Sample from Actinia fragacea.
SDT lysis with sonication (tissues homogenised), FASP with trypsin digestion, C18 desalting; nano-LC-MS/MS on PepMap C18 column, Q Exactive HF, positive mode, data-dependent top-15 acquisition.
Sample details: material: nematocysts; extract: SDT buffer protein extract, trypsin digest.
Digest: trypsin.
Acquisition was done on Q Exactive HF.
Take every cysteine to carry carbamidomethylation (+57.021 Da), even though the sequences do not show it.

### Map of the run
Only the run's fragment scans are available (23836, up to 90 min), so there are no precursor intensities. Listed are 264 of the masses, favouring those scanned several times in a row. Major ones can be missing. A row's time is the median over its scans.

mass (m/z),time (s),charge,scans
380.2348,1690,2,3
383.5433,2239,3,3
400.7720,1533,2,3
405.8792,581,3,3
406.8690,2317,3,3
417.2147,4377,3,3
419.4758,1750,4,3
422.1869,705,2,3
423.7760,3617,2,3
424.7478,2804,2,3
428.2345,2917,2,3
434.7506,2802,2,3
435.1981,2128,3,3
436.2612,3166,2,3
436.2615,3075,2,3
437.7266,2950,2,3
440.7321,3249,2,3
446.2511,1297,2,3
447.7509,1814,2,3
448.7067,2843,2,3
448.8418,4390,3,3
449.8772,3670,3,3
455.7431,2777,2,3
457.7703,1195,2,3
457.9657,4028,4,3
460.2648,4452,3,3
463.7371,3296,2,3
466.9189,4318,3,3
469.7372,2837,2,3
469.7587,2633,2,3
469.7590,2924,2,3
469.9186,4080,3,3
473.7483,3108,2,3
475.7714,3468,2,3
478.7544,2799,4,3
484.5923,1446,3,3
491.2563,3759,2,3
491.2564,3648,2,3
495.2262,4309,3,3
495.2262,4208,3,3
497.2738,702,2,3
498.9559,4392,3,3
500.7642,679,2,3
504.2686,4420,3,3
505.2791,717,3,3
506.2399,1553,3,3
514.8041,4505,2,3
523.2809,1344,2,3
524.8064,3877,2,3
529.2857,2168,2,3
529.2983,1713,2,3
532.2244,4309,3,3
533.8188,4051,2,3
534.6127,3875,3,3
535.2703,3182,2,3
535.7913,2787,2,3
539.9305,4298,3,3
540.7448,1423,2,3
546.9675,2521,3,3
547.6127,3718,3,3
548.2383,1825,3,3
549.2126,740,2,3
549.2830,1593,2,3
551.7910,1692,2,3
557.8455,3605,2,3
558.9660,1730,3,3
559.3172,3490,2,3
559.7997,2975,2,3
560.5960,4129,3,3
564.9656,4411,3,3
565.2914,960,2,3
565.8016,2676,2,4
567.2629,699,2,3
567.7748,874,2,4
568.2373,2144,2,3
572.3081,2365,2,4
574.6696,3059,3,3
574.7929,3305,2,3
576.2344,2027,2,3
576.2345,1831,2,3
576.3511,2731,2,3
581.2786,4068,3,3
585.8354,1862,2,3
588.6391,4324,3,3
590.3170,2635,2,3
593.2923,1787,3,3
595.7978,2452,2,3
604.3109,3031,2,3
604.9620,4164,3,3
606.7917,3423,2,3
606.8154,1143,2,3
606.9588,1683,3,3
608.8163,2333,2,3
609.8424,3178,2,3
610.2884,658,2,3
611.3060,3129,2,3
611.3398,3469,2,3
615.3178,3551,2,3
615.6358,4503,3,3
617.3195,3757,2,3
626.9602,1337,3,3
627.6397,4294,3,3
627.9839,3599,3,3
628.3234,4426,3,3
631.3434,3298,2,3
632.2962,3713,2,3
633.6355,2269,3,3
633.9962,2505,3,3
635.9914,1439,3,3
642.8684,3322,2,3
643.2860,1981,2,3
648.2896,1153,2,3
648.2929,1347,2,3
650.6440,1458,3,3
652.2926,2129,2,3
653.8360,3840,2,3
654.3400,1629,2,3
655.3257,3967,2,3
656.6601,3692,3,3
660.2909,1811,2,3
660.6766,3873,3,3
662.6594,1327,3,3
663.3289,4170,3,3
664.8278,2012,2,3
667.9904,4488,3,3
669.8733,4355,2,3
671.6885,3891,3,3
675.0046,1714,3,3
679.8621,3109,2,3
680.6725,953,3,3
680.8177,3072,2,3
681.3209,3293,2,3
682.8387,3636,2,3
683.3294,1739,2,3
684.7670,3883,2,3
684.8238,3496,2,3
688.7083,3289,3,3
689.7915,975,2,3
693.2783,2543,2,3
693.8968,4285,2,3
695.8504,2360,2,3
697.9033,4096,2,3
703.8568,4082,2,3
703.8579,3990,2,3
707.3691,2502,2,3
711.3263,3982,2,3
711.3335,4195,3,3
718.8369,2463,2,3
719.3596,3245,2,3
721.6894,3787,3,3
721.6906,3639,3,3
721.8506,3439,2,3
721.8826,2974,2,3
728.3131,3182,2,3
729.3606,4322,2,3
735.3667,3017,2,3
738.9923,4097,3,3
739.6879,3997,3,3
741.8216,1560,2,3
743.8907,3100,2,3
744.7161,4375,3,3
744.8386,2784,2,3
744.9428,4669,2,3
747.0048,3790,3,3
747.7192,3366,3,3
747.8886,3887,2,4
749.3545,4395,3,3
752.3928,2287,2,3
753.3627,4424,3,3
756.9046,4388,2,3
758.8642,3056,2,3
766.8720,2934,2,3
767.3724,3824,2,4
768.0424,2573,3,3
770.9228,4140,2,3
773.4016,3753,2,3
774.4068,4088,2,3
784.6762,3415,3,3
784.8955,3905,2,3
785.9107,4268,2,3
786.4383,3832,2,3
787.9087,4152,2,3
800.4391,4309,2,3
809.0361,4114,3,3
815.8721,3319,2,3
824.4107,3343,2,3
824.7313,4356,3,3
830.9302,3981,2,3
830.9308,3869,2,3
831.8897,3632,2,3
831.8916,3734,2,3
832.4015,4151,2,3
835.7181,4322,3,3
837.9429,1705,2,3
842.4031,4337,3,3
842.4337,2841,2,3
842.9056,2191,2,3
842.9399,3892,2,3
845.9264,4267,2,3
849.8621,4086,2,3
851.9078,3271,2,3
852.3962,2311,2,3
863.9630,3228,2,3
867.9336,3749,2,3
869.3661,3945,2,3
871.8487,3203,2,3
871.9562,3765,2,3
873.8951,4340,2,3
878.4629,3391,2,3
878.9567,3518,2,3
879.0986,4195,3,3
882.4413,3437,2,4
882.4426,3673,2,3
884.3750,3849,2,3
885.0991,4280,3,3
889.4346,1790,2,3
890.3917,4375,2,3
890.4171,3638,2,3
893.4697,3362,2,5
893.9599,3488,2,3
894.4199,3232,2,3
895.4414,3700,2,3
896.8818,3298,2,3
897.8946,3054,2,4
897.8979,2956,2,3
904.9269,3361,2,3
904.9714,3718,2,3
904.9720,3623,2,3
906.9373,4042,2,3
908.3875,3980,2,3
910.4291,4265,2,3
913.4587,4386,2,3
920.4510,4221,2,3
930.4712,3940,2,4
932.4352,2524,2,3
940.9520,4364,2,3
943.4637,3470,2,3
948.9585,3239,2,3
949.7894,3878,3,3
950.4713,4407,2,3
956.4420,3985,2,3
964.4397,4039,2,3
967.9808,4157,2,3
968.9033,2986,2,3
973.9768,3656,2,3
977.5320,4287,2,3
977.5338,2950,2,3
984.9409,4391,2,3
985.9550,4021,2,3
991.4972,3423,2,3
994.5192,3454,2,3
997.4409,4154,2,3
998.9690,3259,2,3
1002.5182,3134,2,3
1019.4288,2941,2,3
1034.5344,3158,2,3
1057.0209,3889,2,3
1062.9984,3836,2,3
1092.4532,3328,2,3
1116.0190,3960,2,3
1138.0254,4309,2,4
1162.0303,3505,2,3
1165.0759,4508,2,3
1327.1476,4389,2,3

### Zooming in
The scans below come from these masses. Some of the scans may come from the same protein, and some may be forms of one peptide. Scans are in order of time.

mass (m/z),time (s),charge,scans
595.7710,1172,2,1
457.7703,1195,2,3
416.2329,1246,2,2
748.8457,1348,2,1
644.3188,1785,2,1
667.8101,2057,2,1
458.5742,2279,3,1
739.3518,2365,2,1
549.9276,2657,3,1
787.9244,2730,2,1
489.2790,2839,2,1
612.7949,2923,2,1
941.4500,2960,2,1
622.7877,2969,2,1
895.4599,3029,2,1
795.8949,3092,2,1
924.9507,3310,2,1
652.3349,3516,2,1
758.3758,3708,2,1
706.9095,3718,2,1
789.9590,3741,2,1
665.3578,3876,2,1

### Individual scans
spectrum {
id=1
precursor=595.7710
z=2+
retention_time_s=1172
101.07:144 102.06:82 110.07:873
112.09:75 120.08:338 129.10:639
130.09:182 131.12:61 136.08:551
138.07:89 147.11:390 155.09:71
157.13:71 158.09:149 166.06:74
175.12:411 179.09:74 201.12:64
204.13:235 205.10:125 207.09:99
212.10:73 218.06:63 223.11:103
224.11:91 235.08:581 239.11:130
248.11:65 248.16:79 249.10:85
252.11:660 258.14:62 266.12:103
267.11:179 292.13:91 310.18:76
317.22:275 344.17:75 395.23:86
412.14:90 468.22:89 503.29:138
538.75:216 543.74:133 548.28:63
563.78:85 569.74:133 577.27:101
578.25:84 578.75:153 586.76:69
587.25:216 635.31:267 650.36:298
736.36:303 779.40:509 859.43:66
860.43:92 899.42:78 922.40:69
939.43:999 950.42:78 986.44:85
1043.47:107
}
Ion assignments: 175.12 y1 +R; 503.29 y4 +SQL; 650.36 y5 +F; 779.40 y6 +E; 939.43 y7 +C; 538.75 y8++ +H; 252.11 b2 +NH; 412.14 b3 +C; 158.09 y1-NH3; 922.40 y7-NH3; 235.08 b2-NH3; 224.11 a2; 586.76 parent-H2O++; 587.25 parent-NH3++; 101.07 imm. Q; 102.06 imm. E; 110.07 imm. H; 112.09 imm. R-NH3; 120.08 imm. F
Candidate: NHCEFSQLR (prob. 0.99)

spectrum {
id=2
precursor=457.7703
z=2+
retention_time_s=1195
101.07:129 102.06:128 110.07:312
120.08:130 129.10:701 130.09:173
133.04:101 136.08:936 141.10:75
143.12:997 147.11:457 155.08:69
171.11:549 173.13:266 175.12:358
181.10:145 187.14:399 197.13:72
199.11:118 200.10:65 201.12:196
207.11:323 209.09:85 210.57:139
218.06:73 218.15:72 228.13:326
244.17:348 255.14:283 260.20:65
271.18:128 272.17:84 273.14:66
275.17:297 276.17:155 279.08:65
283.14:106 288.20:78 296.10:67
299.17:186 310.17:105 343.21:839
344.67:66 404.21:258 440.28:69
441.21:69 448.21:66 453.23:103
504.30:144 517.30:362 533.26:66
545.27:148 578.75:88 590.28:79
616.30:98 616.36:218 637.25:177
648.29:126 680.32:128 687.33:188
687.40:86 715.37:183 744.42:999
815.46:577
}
Ion assignments: 147.11 y1 +K; 404.21 y3 +QE; 517.30 y4 +I; 616.36 y5 +V; 744.42 y6 +Q; 171.11 b2 +IG; 299.17 b3 +Q; 129.10 y1-H2O; 130.09 y1-NH3; 143.12 a2; 271.18 a3; 101.07 imm. Q; 102.06 imm. E
Candidate: IGQVIQEK (prob. 0.70)

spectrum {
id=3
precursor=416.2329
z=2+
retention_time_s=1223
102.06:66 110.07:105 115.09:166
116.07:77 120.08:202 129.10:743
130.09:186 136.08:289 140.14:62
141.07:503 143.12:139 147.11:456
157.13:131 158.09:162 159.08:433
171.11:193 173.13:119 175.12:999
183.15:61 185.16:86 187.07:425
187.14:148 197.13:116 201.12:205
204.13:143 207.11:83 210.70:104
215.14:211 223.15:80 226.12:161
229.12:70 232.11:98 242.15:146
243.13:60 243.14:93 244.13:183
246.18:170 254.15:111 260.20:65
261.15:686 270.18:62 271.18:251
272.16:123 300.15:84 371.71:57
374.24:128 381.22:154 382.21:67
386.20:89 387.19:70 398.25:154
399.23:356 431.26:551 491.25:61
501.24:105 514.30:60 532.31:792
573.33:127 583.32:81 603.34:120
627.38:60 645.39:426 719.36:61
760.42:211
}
Ion assignments: 147.11 y1 +K; 261.15 y2 +N; 374.24 y3 +I; 431.26 y4 +G; 532.31 y5 +T; 645.39 y6 +L; 760.42 y7 +D; 187.07 b2 +AD; 300.15 b3 +L; 129.10 y1-H2O; 130.09 y1-NH3; 243.14 y2-H2O; 244.13 y2-NH3; 514.30 y5-H2O; 627.38 y6-H2O; 371.71 y7-H2O++; 159.08 a2; 272.16 a3; 386.20 int TGIN; 387.19 int DLTG
Candidate: ADLTGINK (prob. 0.99)

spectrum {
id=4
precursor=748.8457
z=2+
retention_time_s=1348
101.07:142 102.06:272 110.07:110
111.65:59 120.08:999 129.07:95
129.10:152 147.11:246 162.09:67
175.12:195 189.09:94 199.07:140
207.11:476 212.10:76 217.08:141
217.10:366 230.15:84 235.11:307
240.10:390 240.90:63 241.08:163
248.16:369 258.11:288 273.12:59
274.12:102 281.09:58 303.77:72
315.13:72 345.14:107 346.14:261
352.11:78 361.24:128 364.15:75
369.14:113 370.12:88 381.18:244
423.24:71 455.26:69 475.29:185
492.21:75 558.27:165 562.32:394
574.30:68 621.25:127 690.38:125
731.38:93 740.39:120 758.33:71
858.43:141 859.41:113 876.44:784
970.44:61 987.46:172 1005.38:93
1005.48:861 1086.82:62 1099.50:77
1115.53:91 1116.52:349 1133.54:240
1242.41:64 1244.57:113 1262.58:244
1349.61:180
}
Ion assignments: 147.11 y1 +K; 248.16 y2 +T; 361.24 y3 +L; 475.29 y4 +N; 562.32 y5 +S; 690.38 y6 +Q; 876.44 y8 +EG; 1005.48 y9 +E; 1133.54 y10 +Q; 1262.58 y11 +E; 1349.61 y12 +S; 235.11 b2 +FS; 364.15 b3 +E; 492.21 b4 +Q; 621.25 b5 +E; 129.10 y1-H2O; 230.15 y2-H2O; 858.43 y8-H2O; 859.41 y8-NH3; 987.46 y9-H2O; 1115.53 y10-H2O; 1116.52 y10-NH3; 558.27 y10-H2O++; 1244.57 y11-H2O; 217.10 b2-H2O; 346.14 b3-H2O; 1005.38 b9-NH3; 207.11 a2; 189.09 int SE-CO; 199.07 int SE-H2O; 217.08 int SE; 240.10 int EQ-H2O; 258.11 int EQ; 273.12 int GQS; 315.13 int EGQ; 345.14 int SEQ; 101.07 imm. Q; 102.06 imm. E; 120.08 imm. F
Candidate: FSEQEEGQSNLTK (prob. 0.99)

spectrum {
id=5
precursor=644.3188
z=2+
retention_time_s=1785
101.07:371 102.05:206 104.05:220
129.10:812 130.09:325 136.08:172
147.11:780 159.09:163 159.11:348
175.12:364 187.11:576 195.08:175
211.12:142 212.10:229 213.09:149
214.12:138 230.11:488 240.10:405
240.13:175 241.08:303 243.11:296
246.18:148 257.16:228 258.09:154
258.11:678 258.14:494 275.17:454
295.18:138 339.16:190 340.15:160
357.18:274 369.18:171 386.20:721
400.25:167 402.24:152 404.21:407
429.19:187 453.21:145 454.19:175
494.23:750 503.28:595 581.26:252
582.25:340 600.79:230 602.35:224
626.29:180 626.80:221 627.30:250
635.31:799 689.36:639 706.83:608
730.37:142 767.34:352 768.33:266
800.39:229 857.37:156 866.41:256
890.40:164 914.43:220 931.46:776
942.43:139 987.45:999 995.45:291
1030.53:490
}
Ion assignments: 147.11 y1 +K; 275.17 y2 +Q; 404.21 y3 +E; 503.28 y4 +V; 689.36 y5 +W; 931.46 y7 +NQ; 1030.53 y8 +V; 258.11 b2 +QE; 357.18 b3 +V; 129.10 y1-H2O; 130.09 y1-NH3; 257.16 y2-H2O; 258.14 y2-NH3; 386.20 y3-H2O; 800.39 y6-NH3; 914.43 y7-NH3; 240.10 b2-H2O; 241.08 b2-NH3; 339.16 b3-H2O; 340.15 b3-NH3; 453.21 b4-H2O; 454.19 b4-NH3; 581.26 b5-H2O; 582.25 b5-NH3; 767.34 b6-H2O; 768.33 b6-NH3; 866.41 b7-H2O; 995.45 b8-H2O; 101.07 a1; 230.11 a2; 635.31 parent-H2O++; 214.12 int VN; 243.11 int NQ; 429.19 int NQW; 102.05 imm. E; 159.09 imm. W
Candidate: QEVNQWVEQK (prob. 0.99)

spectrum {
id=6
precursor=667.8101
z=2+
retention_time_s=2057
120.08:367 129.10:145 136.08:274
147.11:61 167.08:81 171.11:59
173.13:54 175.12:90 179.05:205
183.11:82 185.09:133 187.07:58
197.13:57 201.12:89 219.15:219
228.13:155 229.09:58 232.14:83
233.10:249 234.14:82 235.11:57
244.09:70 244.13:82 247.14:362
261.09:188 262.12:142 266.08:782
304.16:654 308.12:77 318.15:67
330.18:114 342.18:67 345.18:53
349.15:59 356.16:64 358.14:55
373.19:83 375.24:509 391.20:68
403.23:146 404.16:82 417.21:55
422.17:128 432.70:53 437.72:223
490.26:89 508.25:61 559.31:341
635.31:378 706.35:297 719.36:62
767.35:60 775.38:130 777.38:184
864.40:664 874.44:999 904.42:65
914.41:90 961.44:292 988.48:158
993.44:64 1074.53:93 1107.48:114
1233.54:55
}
Ion assignments: 175.12 y1 +R; 232.14 y2 +G; 508.25 y4 +FE; 767.35 y6 +VC; 864.40 y7 +P; 432.70 y7++; 993.44 y8 +E; 1107.48 y9 +N; 228.13 b2 +LN; 342.18 b3 +N; 120.08 imm. F
Candidate: LNNEPVCFEGR (prob. 0.99)
Further peaks fit a co-eluting peptide: LSFNPAAGSSSAAR (2+), giving 201.12 b2; 635.31 y7; 706.35 y8; 777.38 y9; 874.44 y10; 988.48 y11

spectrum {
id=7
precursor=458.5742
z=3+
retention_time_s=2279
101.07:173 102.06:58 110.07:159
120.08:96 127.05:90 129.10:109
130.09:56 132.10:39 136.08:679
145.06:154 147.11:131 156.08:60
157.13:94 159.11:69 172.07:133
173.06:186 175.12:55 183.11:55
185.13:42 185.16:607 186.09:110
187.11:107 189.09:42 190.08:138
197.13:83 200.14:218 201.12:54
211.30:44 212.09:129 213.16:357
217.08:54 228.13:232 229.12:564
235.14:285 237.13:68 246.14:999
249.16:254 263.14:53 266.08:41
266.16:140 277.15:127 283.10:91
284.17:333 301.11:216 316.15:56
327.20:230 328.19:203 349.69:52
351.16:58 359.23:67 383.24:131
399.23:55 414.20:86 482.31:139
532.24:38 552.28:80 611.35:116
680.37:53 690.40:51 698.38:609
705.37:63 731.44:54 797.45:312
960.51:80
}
Ion assignments: 147.11 y1 +K; 284.17 y2 +H; 383.24 y3 +V; 482.31 y4 +V; 611.35 y5 +E; 698.38 y6 +S; 349.69 y6++; 797.45 y7 +V; 399.23 y7++; 960.51 y8 +Y; 173.06 b2 +DG; 301.11 b3 +Q; 414.20 b4 +L; 129.10 y1-H2O; 130.09 y1-NH3; 266.16 y2-H2O; 680.37 y6-H2O; 283.10 b3-H2O; 145.06 a2; 316.15 int VSE; 328.19 int EVV; 101.07 imm. Q; 102.06 imm. E; 110.07 imm. H; 136.08 imm. Y
Candidate: DGQLYVSEVVHK (prob. 0.99)

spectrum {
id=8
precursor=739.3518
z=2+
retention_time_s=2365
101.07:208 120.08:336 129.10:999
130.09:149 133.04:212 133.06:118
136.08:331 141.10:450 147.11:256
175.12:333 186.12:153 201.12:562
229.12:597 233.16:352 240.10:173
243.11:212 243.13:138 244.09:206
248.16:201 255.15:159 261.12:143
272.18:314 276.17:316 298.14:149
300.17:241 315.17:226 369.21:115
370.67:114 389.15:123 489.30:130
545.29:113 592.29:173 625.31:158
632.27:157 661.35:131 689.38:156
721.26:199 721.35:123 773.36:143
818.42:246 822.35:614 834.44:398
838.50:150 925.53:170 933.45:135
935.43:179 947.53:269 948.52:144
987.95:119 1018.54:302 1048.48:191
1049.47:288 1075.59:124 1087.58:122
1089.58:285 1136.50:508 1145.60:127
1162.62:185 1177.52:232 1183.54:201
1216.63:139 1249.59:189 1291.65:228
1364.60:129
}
Ion assignments: 147.11 y1 +K; 592.29 y5; 822.35 y7 +DD; 935.43 y8 +I; 1049.47 y9 +N; 1136.50 y10 +S; 1249.59 y11 +I; 1364.60 y12 +D; 229.12 b2 +ID; 129.10 y1-H2O; 130.09 y1-NH3; 201.12 a2; 101.07 imm. Q
Candidate: IDISNIDDTQESK (prob. 0.99)
Further peaks fit a co-eluting peptide: GKESQLSQISMLR (2+), giving 175.12 y1; 186.12 b2; 315.17 b3; 834.44 y7; 947.53 y8; 1075.59 y9; 1162.62 y10

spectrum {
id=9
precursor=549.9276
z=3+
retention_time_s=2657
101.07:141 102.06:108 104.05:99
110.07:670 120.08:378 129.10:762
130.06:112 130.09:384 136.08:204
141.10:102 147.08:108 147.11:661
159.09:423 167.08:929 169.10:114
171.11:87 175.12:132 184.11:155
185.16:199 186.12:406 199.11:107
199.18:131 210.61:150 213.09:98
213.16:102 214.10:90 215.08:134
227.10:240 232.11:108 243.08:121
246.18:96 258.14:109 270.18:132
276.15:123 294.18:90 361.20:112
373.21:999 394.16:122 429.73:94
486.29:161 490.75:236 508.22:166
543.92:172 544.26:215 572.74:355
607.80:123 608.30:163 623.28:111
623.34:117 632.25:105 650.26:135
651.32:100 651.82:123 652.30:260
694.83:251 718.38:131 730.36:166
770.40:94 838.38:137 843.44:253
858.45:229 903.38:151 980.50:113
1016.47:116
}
Ion assignments: 147.11 y1 +K; 276.15 y2 +E; 373.21 y3 +P; 486.29 y4 +I; 730.36 y6 +DE; 843.44 y7 +L; 980.50 y8 +H; 490.75 y8++; 607.80 y10++ +SF; 651.32 y11++ +S; 694.83 y12++ +S; 129.10 y1-H2O; 130.09 y1-NH3; 258.14 y2-H2O; 243.08 b2-NH3; 650.26 b6-H2O; 394.16 b7-H2O++; 508.22 b9-H2O++; 572.74 b10-H2O++; 101.07 a1; 232.11 a2; 543.92 parent-H2O+++; 544.26 parent-NH3+++; 199.11 int PE-CO; 227.10 int PE; 102.06 imm. E; 104.05 imm. M; 110.07 imm. H; 120.08 imm. F; 608.30 y10++ iso1; 651.82 y11++ iso1
Candidate: QMSSSFHLDEIPEK (prob. 0.99)

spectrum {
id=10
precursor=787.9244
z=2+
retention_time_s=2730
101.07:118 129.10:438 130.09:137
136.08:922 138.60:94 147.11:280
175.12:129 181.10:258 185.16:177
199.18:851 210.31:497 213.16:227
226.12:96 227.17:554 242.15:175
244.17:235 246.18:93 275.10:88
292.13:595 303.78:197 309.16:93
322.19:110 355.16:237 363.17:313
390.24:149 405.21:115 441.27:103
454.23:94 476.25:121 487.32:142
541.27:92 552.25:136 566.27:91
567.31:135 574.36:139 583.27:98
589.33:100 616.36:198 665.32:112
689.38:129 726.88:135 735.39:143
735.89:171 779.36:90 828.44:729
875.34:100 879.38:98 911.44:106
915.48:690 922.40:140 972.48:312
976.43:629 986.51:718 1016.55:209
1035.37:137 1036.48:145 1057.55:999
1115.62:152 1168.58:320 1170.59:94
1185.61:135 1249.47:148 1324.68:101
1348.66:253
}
Ion assignments: 147.11 y1 +K; 246.18 y2 +V; 487.32 y5 +GAL; 616.36 y6 +E; 828.44 y8 +PD; 915.48 y9 +S; 986.51 y10 +A; 1057.55 y11 +A; 1185.61 y12 +Q; 1348.66 y13 +Y; 227.17 b2 +II; 390.24 b3 +Y; 589.33 b5 +QA; 129.10 y1-H2O; 130.09 y1-NH3; 1168.58 y12-NH3; 199.18 a2; 185.16 int LV-CO; 213.16 int LV; 242.15 int GAL; 292.13 int YQ; 363.17 int YQA; 405.21 int IYQ; 476.25 int IYQA; 583.27 int PDEGAL; 101.07 imm. Q; 136.08 imm. Y
Candidate: IIYQAASPDEGALVK (prob. 0.99)

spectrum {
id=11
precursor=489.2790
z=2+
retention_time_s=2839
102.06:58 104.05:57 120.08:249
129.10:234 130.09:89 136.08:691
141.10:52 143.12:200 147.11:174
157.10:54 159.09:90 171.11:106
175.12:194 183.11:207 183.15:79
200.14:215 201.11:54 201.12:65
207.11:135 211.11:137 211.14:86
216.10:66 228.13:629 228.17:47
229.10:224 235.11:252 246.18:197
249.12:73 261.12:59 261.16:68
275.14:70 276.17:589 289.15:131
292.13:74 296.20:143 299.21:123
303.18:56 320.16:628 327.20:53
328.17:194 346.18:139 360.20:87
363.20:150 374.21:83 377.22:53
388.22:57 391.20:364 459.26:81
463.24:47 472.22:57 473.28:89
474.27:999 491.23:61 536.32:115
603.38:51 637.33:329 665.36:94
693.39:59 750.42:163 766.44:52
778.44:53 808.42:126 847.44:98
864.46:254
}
Ion assignments: 147.11 y1 +K; 246.18 y2 +V; 377.22 y3 +M; 474.27 y4 +P; 637.33 y5 +Y; 750.42 y6 +I; 864.46 y7 +N; 228.13 b2 +IN; 129.10 y1-H2O; 130.09 y1-NH3; 228.17 y2-H2O; 360.20 y3-NH3; 847.44 y7-NH3; 211.11 b2-NH3; 200.14 a2; 328.17 int PMV; 374.21 int IYP; 391.20 int NIY; 491.23 int YPMV; 104.05 imm. M; 136.08 imm. Y
Candidate: INIYPMVK (prob. 0.99)

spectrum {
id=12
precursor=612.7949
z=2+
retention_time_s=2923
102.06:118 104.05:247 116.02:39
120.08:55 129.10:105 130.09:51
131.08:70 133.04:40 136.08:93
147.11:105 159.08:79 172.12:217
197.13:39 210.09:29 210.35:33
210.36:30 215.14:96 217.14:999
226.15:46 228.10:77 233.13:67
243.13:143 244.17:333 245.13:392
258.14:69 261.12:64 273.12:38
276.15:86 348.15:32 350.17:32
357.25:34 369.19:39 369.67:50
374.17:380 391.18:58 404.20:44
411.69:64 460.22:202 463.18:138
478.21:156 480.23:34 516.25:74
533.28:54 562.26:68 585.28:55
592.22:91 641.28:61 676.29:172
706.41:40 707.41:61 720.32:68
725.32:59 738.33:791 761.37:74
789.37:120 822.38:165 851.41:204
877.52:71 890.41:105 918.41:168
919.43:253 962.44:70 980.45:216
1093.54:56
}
Ion assignments: 147.11 y1 +K; 276.15 y2 +E; 391.18 y3 +D; 478.21 y4 +S; 641.28 y5 +Y; 738.33 y6 +P; 369.67 y6++; 851.41 y7 +L; 980.45 y8 +E; 1093.54 y9 +L; 245.13 b2 +ML; 374.17 b3 +E; 129.10 y1-H2O; 130.09 y1-NH3; 258.14 y2-H2O; 720.32 y6-H2O; 962.44 y8-H2O; 217.14 a2; 215.14 int LE-CO; 233.13 int PY-CO; 243.13 int LE; 261.12 int PY; 348.15 int PYS; 463.18 int PYSD; 592.22 int PYSDE; 102.06 imm. E; 104.05 imm. M; 136.08 imm. Y
Candidate: MLELPYSDEK (prob. 0.99)

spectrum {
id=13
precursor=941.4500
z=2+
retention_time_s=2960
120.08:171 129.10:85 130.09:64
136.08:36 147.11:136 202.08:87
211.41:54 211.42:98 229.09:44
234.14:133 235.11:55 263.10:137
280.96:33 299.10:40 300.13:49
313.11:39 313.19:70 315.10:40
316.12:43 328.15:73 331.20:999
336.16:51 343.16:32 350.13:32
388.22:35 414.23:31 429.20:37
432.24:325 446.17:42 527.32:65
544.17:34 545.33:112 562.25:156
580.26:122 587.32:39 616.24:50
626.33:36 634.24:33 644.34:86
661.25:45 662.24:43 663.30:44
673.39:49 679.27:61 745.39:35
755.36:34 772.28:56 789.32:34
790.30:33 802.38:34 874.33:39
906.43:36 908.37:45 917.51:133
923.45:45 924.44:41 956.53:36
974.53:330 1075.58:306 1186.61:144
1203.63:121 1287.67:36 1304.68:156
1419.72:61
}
Ion assignments: 147.11 y1 +K; 234.14 y2 +S; 331.20 y3 +P; 432.24 y4 +T; 545.33 y5 +L; 673.39 y6 +Q; 917.51 y8 +PF; 974.53 y9 +G; 1075.58 y10 +T; 1203.63 y11 +Q; 1304.68 y12 +T; 263.10 b2 +FD; 350.13 b3 +S; 679.27 b6 +NNT; 908.37 b8 +QT; 129.10 y1-H2O; 130.09 y1-NH3; 313.19 y3-H2O; 414.23 y4-H2O; 527.32 y5-H2O; 956.53 y9-H2O; 1186.61 y11-NH3; 1287.67 y12-NH3; 644.34 y12-NH3++; 446.17 b4-H2O; 661.25 b6-H2O; 662.24 b6-NH3; 789.32 b7-H2O; 790.30 b7-NH3; 235.11 a2; 202.08 int SN; 229.09 int NN; 316.12 int SNN; 587.32 int PFQLT; 120.08 imm. F
Candidate: FDSNNTQTGPFQLTPSK (prob. 0.99)

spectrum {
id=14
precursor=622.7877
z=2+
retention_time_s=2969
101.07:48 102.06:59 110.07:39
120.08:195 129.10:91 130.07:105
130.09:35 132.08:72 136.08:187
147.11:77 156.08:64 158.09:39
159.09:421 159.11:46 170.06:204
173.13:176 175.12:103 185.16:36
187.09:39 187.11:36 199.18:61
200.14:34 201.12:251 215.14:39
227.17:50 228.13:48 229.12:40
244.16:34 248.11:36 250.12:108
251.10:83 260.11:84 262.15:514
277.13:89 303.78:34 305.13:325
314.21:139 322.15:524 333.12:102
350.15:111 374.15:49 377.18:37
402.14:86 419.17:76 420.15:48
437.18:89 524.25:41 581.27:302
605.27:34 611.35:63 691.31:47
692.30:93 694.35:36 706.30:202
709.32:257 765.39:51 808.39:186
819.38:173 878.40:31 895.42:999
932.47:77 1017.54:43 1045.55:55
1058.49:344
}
Ion assignments: 175.12 y1 +R; 262.15 y2 +S; 377.18 y3 +D; 524.25 y4 +F; 581.27 y5 +G; 709.32 y6 +Q; 808.39 y7 +V; 895.42 y8 +S; 1058.49 y9 +Y; 350.15 b2 +WY; 437.18 b3 +S; 158.09 y1-NH3; 691.31 y6-H2O; 692.30 y6-NH3; 878.40 y8-NH3; 419.17 b3-H2O; 322.15 a2; 159.11 int SV-CO; 187.11 int SV; 200.14 int VQ-CO; 228.13 int VQ; 251.10 int YS; 101.07 imm. Q; 120.08 imm. F; 136.08 imm. Y; 159.09 imm. W
Candidate: WYSVQGFDSR (prob. 0.99)
Further peaks fit a co-eluting peptide: SILLLGNDESGK (2+), giving 147.11 y1; 201.12 b2; 314.21 b3; 706.30 y7; 819.38 y8; 932.47 y9; 1045.55 y10

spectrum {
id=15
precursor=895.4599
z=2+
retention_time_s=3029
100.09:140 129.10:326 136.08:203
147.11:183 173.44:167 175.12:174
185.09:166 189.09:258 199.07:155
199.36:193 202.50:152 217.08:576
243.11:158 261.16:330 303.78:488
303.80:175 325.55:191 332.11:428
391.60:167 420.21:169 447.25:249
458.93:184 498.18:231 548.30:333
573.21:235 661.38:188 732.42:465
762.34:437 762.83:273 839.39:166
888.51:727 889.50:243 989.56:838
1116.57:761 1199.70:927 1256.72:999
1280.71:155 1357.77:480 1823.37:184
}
Ion assignments: 147.11 y1 +K; 261.16 y2 +N; 447.25 y4 +SV; 548.30 y5 +T; 661.38 y6 +L; 732.42 y7 +A; 888.51 y9 +GV; 989.56 y10 +T; 1199.70 y12 +PI; 1256.72 y13 +G; 1357.77 y14 +T; 217.08 b2 +SE; 332.11 b3 +D; 129.10 y1-H2O; 199.07 b2-H2O; 573.21 b6-H2O; 189.09 a2
Candidate: SEDTTGPITGVALTSVNK (prob. 0.99)

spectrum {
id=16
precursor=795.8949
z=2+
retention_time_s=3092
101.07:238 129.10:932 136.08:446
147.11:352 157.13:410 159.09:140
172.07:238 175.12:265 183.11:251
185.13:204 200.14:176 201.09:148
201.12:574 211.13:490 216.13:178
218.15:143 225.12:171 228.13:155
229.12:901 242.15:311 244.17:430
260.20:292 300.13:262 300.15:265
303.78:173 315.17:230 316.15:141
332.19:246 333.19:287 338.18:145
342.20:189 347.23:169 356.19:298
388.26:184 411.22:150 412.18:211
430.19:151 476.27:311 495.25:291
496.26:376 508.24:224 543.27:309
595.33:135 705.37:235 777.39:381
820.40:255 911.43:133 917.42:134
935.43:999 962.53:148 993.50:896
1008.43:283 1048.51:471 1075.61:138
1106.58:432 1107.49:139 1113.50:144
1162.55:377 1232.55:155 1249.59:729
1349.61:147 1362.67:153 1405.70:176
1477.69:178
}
Against scan 8, this peptide measures about 113.09 Da heavier. The peaks in common include scan 8's b2. Shifted by that mass: that scan's y1 to 260.20 (y2 here), y5 to 705.37 (y6 here), y7 to 935.43 (y8 here), y8 to 1048.51 (y9 here), y9 to 1162.55 (y10 here).
Ion assignments: 260.20 y2 +KI; 347.23 y3 +S; 476.27 y4 +E; 705.37 y6 +TQ; 820.40 y7 +D; 935.43 y8 +D; 1048.51 y9 +I; 1162.55 y10 +N; 1249.59 y11 +S; 1362.67 y12 +I; 1477.69 y13 +D; 229.12 b2 +ID; 342.20 b3 +I; 543.27 b5 +SN; 917.42 y8-H2O; 1232.55 y11-NH3; 411.22 b4-H2O; 201.12 a2; 315.17 int ISN; 316.15 int DIS; 430.19 int DISN; 101.07 imm. Q
Candidate: IDISNIDDTQESKI (prob. 0.99)

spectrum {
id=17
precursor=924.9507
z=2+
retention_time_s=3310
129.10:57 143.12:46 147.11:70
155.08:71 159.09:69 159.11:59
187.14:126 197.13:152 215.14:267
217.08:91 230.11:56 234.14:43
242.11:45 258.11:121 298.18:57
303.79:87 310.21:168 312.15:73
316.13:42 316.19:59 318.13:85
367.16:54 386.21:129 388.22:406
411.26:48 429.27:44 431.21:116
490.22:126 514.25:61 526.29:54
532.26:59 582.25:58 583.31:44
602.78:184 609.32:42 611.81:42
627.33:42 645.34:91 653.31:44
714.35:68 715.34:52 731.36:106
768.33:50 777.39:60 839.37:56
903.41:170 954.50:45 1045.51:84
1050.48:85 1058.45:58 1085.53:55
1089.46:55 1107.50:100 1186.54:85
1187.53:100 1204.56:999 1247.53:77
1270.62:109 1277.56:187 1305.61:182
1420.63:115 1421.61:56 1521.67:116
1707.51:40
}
Ion assignments: 147.11 y1 +K; 490.22 y4 +NND; 731.36 y6 +QI; 903.41 y8 +GD; 1050.48 y9 +F; 1107.50 y10 +G; 1204.56 y11 +P; 602.78 y11++; 1305.61 y12 +T; 653.31 y12++; 1420.63 y13 +D; 1521.67 y14 +T; 215.14 b2 +LT; 429.27 b4 +LT; 645.34 b6 +DT; 129.10 y1-H2O; 714.35 y6-NH3; 1186.54 y11-H2O; 1187.53 y11-NH3; 197.13 b2-H2O; 310.21 b3-H2O; 411.26 b4-H2O; 526.29 b5-H2O; 627.33 b6-H2O; 187.14 a2; 155.08 int PG; 217.08 int TD; 298.18 int TLT-H2O; 316.19 int TLT; 318.13 int TDT; 431.21 int TLTD
Candidate: LTLTDTPGFGDQINNDK (prob. 0.99)

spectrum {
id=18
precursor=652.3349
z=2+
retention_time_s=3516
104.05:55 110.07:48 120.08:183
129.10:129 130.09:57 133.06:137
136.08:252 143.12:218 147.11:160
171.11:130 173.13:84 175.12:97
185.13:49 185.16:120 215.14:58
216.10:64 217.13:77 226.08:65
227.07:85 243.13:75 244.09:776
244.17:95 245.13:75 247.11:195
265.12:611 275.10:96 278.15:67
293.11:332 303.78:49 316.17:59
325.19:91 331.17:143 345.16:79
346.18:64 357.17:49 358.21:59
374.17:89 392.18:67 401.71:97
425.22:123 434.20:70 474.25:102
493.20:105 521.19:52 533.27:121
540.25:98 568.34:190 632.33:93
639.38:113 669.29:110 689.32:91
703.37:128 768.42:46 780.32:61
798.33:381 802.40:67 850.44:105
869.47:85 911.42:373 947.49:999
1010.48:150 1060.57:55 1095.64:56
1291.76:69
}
Ion assignments: 175.12 y1 +R; 434.20 y4 +GSD; 533.27 y5 +V; 632.33 y6 +V; 703.37 y7 +A; 850.44 y8 +F; 947.49 y9 +P; 474.25 y9++; 1060.57 y10 +L; 244.09 b2 +DQ; 357.17 b3 +L; 226.08 b2-H2O; 227.07 b2-NH3; 216.10 a2; 316.17 int PFA; 120.08 imm. F
Candidate: DQLPFAVVGSDR (prob. 0.99)
Further peaks fit a co-eluting peptide: EYVIEEDFMK (2+), giving 147.11 y1; 278.15 y2; 293.11 b2; 392.18 b3; 425.22 y3; 540.25 y4; 669.29 y5; 798.33 y6; 911.42 y7; 1010.48 y8

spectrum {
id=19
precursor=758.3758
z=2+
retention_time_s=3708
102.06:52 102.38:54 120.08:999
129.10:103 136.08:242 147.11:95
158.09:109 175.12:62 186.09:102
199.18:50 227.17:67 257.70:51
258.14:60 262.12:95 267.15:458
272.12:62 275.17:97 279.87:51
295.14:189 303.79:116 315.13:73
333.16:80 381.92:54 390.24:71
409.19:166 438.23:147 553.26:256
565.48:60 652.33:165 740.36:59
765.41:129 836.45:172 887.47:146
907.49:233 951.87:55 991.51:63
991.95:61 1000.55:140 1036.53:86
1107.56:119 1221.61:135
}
Ion assignments: 147.11 y1 +K; 275.17 y2 +Q; 438.23 y3 +Y; 553.26 y4 +D; 652.33 y5 +V; 765.41 y6 +L; 836.45 y7 +A; 907.49 y8 +A; 1036.53 y9 +E; 1107.56 y10 +A; 1221.61 y11 +N; 295.14 b2 +FF; 409.19 b3 +N; 129.10 y1-H2O; 258.14 y2-NH3; 267.15 a2; 158.09 int NA-CO; 186.09 int NA; 262.12 int FN; 272.12 int AEA; 315.13 int NAE; 333.16 int FNA; 102.06 imm. E; 120.08 imm. F; 136.08 imm. Y
Candidate: FFNAEAALVDYQK (prob. 0.99)

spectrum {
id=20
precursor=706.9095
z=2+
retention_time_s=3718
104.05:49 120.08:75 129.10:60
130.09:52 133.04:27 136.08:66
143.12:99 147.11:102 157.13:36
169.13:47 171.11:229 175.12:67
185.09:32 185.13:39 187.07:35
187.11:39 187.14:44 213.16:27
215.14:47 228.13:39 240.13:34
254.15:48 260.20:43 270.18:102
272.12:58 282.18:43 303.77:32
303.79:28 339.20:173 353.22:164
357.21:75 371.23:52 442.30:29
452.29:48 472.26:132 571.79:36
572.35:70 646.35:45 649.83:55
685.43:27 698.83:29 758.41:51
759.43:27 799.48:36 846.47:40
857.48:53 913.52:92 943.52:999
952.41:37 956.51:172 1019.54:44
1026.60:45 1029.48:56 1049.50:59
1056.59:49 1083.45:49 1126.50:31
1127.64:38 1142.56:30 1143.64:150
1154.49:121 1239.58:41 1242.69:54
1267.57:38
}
Ion assignments: 175.12 y1 +R; 646.35 y5; 759.43 y6 +I; 846.47 y7 +S; 943.52 y8 +P; 472.26 y8++; 1056.59 y9 +L; 1143.64 y10 +S; 1242.69 y11 +V; 171.11 b2 +AV; 270.18 b3 +V; 357.21 b4 +S; 339.20 b4-H2O; 452.29 b5-H2O; 143.12 a2; 185.09 int PS; 187.11 int VS; 187.14 int IT-CO; 215.14 int IT
Candidate: AVVSLPSITEIQR (prob. 0.99)

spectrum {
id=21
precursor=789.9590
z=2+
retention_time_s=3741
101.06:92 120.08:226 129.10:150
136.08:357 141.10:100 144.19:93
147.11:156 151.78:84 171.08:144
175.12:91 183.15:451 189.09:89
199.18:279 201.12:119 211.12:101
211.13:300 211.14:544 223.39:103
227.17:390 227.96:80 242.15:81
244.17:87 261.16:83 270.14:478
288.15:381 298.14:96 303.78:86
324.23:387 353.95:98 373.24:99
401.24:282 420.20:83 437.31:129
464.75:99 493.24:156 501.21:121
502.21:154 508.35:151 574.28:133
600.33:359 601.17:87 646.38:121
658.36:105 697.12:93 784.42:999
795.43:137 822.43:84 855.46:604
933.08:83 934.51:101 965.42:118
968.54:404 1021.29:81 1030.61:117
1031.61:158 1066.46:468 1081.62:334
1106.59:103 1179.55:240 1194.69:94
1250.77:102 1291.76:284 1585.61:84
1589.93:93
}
Ion assignments: 147.11 y1 +K; 261.16 y2 +N; 600.33 y5 +PEL; 784.42 y7 +PS; 855.46 y8 +A; 968.54 y9 +L; 1081.62 y10 +I; 1194.69 y11 +I; 1291.76 y12 +P; 646.38 y12++; 189.09 b2 +TS; 288.15 b3 +V; 129.10 y1-H2O; 171.08 b2-H2O; 270.14 b3-H2O; 324.23 int PII; 437.31 int PIIL; 508.35 int PIILA
Candidate: TSVPIILAPSPELNK (prob. 0.99)

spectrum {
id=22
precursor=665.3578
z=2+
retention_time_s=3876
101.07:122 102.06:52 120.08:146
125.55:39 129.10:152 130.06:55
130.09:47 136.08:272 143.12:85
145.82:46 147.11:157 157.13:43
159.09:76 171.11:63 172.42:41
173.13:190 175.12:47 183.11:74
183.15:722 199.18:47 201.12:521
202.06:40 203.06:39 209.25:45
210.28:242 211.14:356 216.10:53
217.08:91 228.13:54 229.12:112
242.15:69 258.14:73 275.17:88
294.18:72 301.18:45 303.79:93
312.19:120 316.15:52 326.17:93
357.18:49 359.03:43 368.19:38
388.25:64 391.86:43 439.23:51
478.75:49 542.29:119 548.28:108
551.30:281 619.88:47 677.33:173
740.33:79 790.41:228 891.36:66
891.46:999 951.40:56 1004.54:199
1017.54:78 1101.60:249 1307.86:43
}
Ion assignments: 147.11 y1 +K; 275.17 y2 +Q; 388.25 y3 +L; 548.28 y4 +C; 677.33 y5 +E; 790.41 y6 +L; 891.46 y7 +T; 1004.54 y8 +I; 1101.60 y9 +P; 551.30 y9++; 229.12 b2 +DL; 326.17 b3 +P; 129.10 y1-H2O; 130.09 y1-NH3; 258.14 y2-NH3; 542.29 y9-H2O++; 201.12 a2; 183.15 int LP-CO; 211.14 int LP; 242.15 int LQ; 294.18 int PIT-H2O; 312.19 int PIT; 101.07 imm. Q; 102.06 imm. E
Candidate: DLPITLECLQK (prob. 0.99)

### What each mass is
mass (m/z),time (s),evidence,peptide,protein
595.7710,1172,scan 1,NHCEFSQLR,Neuronal-specific septin-3-like isoform X1 (A0A6P8IKI7)
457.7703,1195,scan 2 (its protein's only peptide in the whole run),IGQVIQEK (uncertain),"guanylate cyclase (A0A6P8HQK7), if the peptide is right (rests on one peptide)"
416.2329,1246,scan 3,ADLTGINK,Leukocyte elastase inhibitor-like (A0A6P8HXD8)
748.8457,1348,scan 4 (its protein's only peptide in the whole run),FSEQEEGQSNLTK,Vesicle-associated membrane protein 7 (A0A6P8HZ94) (rests on one peptide)
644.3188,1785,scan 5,QEVNQWVEQK,Leukocyte elastase inhibitor-like (A0A6P8HXD8)
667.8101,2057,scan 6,LNNEPVCFEGR,Uncharacterized protein LOC116294264 (A0A6P8HMU0)
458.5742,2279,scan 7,DGQLYVSEVVHK,Leukocyte elastase inhibitor-like (A0A6P8HXD8)
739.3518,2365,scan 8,IDISNIDDTQESK,Neuronal-specific septin-3-like isoform X1 (A0A6P8IKI7)
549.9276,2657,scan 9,QMSSSFHLDEIPEK,Leukocyte elastase inhibitor-like (A0A6P8HXD8)
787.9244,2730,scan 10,IIYQAASPDEGALVK,Phospholipid-transporting ATPase (A0A6P8ISL2)
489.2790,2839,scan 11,INIYPMVK,Neuronal-specific septin-3-like isoform X1 (A0A6P8IKI7)
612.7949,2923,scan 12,MLELPYSDEK,Leukocyte elastase inhibitor-like (A0A6P8HXD8)
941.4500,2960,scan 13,FDSNNTQTGPFQLTPSK,Leukocyte elastase inhibitor-like (A0A6P8HXD8)
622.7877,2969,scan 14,WYSVQGFDSR,Uncharacterized protein LOC116294264 (A0A6P8HMU0)
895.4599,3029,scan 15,SEDTTGPITGVALTSVNK,Golgi-specific brefeldin A-resistance guanine nucleotide exchange factor 1-like (A0A6P8HRV2)
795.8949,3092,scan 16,IDISNIDDTQESKI,Neuronal-specific septin-3-like isoform X1 (A0A6P8IKI7)
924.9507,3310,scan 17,LTLTDTPGFGDQINNDK,Neuronal-specific septin-3-like isoform X1 (A0A6P8IKI7)
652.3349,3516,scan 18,DQLPFAVVGSDR,Neuronal-specific septin-3-like isoform X1 (A0A6P8IKI7)
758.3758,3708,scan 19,FFNAEAALVDYQK,Leukocyte elastase inhibitor-like (A0A6P8HXD8)
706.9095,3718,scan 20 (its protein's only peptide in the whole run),AVVSLPSITEIQR,Transmembrane protein 43-like (A0A6P8IIM9) (rests on one peptide)
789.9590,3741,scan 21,TSVPIILAPSPELNK,Golgi-specific brefeldin A-resistance guanine nucleotide exchange factor 1-like (A0A6P8HRV2)
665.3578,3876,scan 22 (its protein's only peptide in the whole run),DLPITLECLQK,Transcription elongation factor (A0A6P8I005) (rests on one peptide)

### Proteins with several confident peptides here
- Scans 1, 8, 11, 16, 17 and 18: 6 peptides of Neuronal-specific septin-3-like isoform X1 (LOC116302183, A0A6P8IKI7, Actinia tenebrosa). These scans cover residues 177-193, 289-296, 313-324, 349-357 and 393-406 of its 406 residues.
- Scans 3, 5, 7, 9, 12, 13 and 19: 7 peptides of Leukocyte elastase inhibitor-like (LOC116293968, A0A6P8HXD8, Actinia tenebrosa). These scans cover residues 91-104, 152-164, 171-180, 216-232, 257-266 and 340-359 of its 418 residues.
- Scans 6 and 14: 2 peptides of Uncharacterized protein LOC116294264 (LOC116294264, A0A6P8HMU0, Actinia tenebrosa). These scans cover residues 43-53 and 136-145 of its 196 residues.
- Scans 15 and 21: 2 peptides of Golgi-specific brefeldin A-resistance guanine nucleotide exchange factor 1-like (LOC116292289, A0A6P8HRV2, Actinia tenebrosa). These scans cover residues 76-93 and 1918-1932 of its 1992 residues.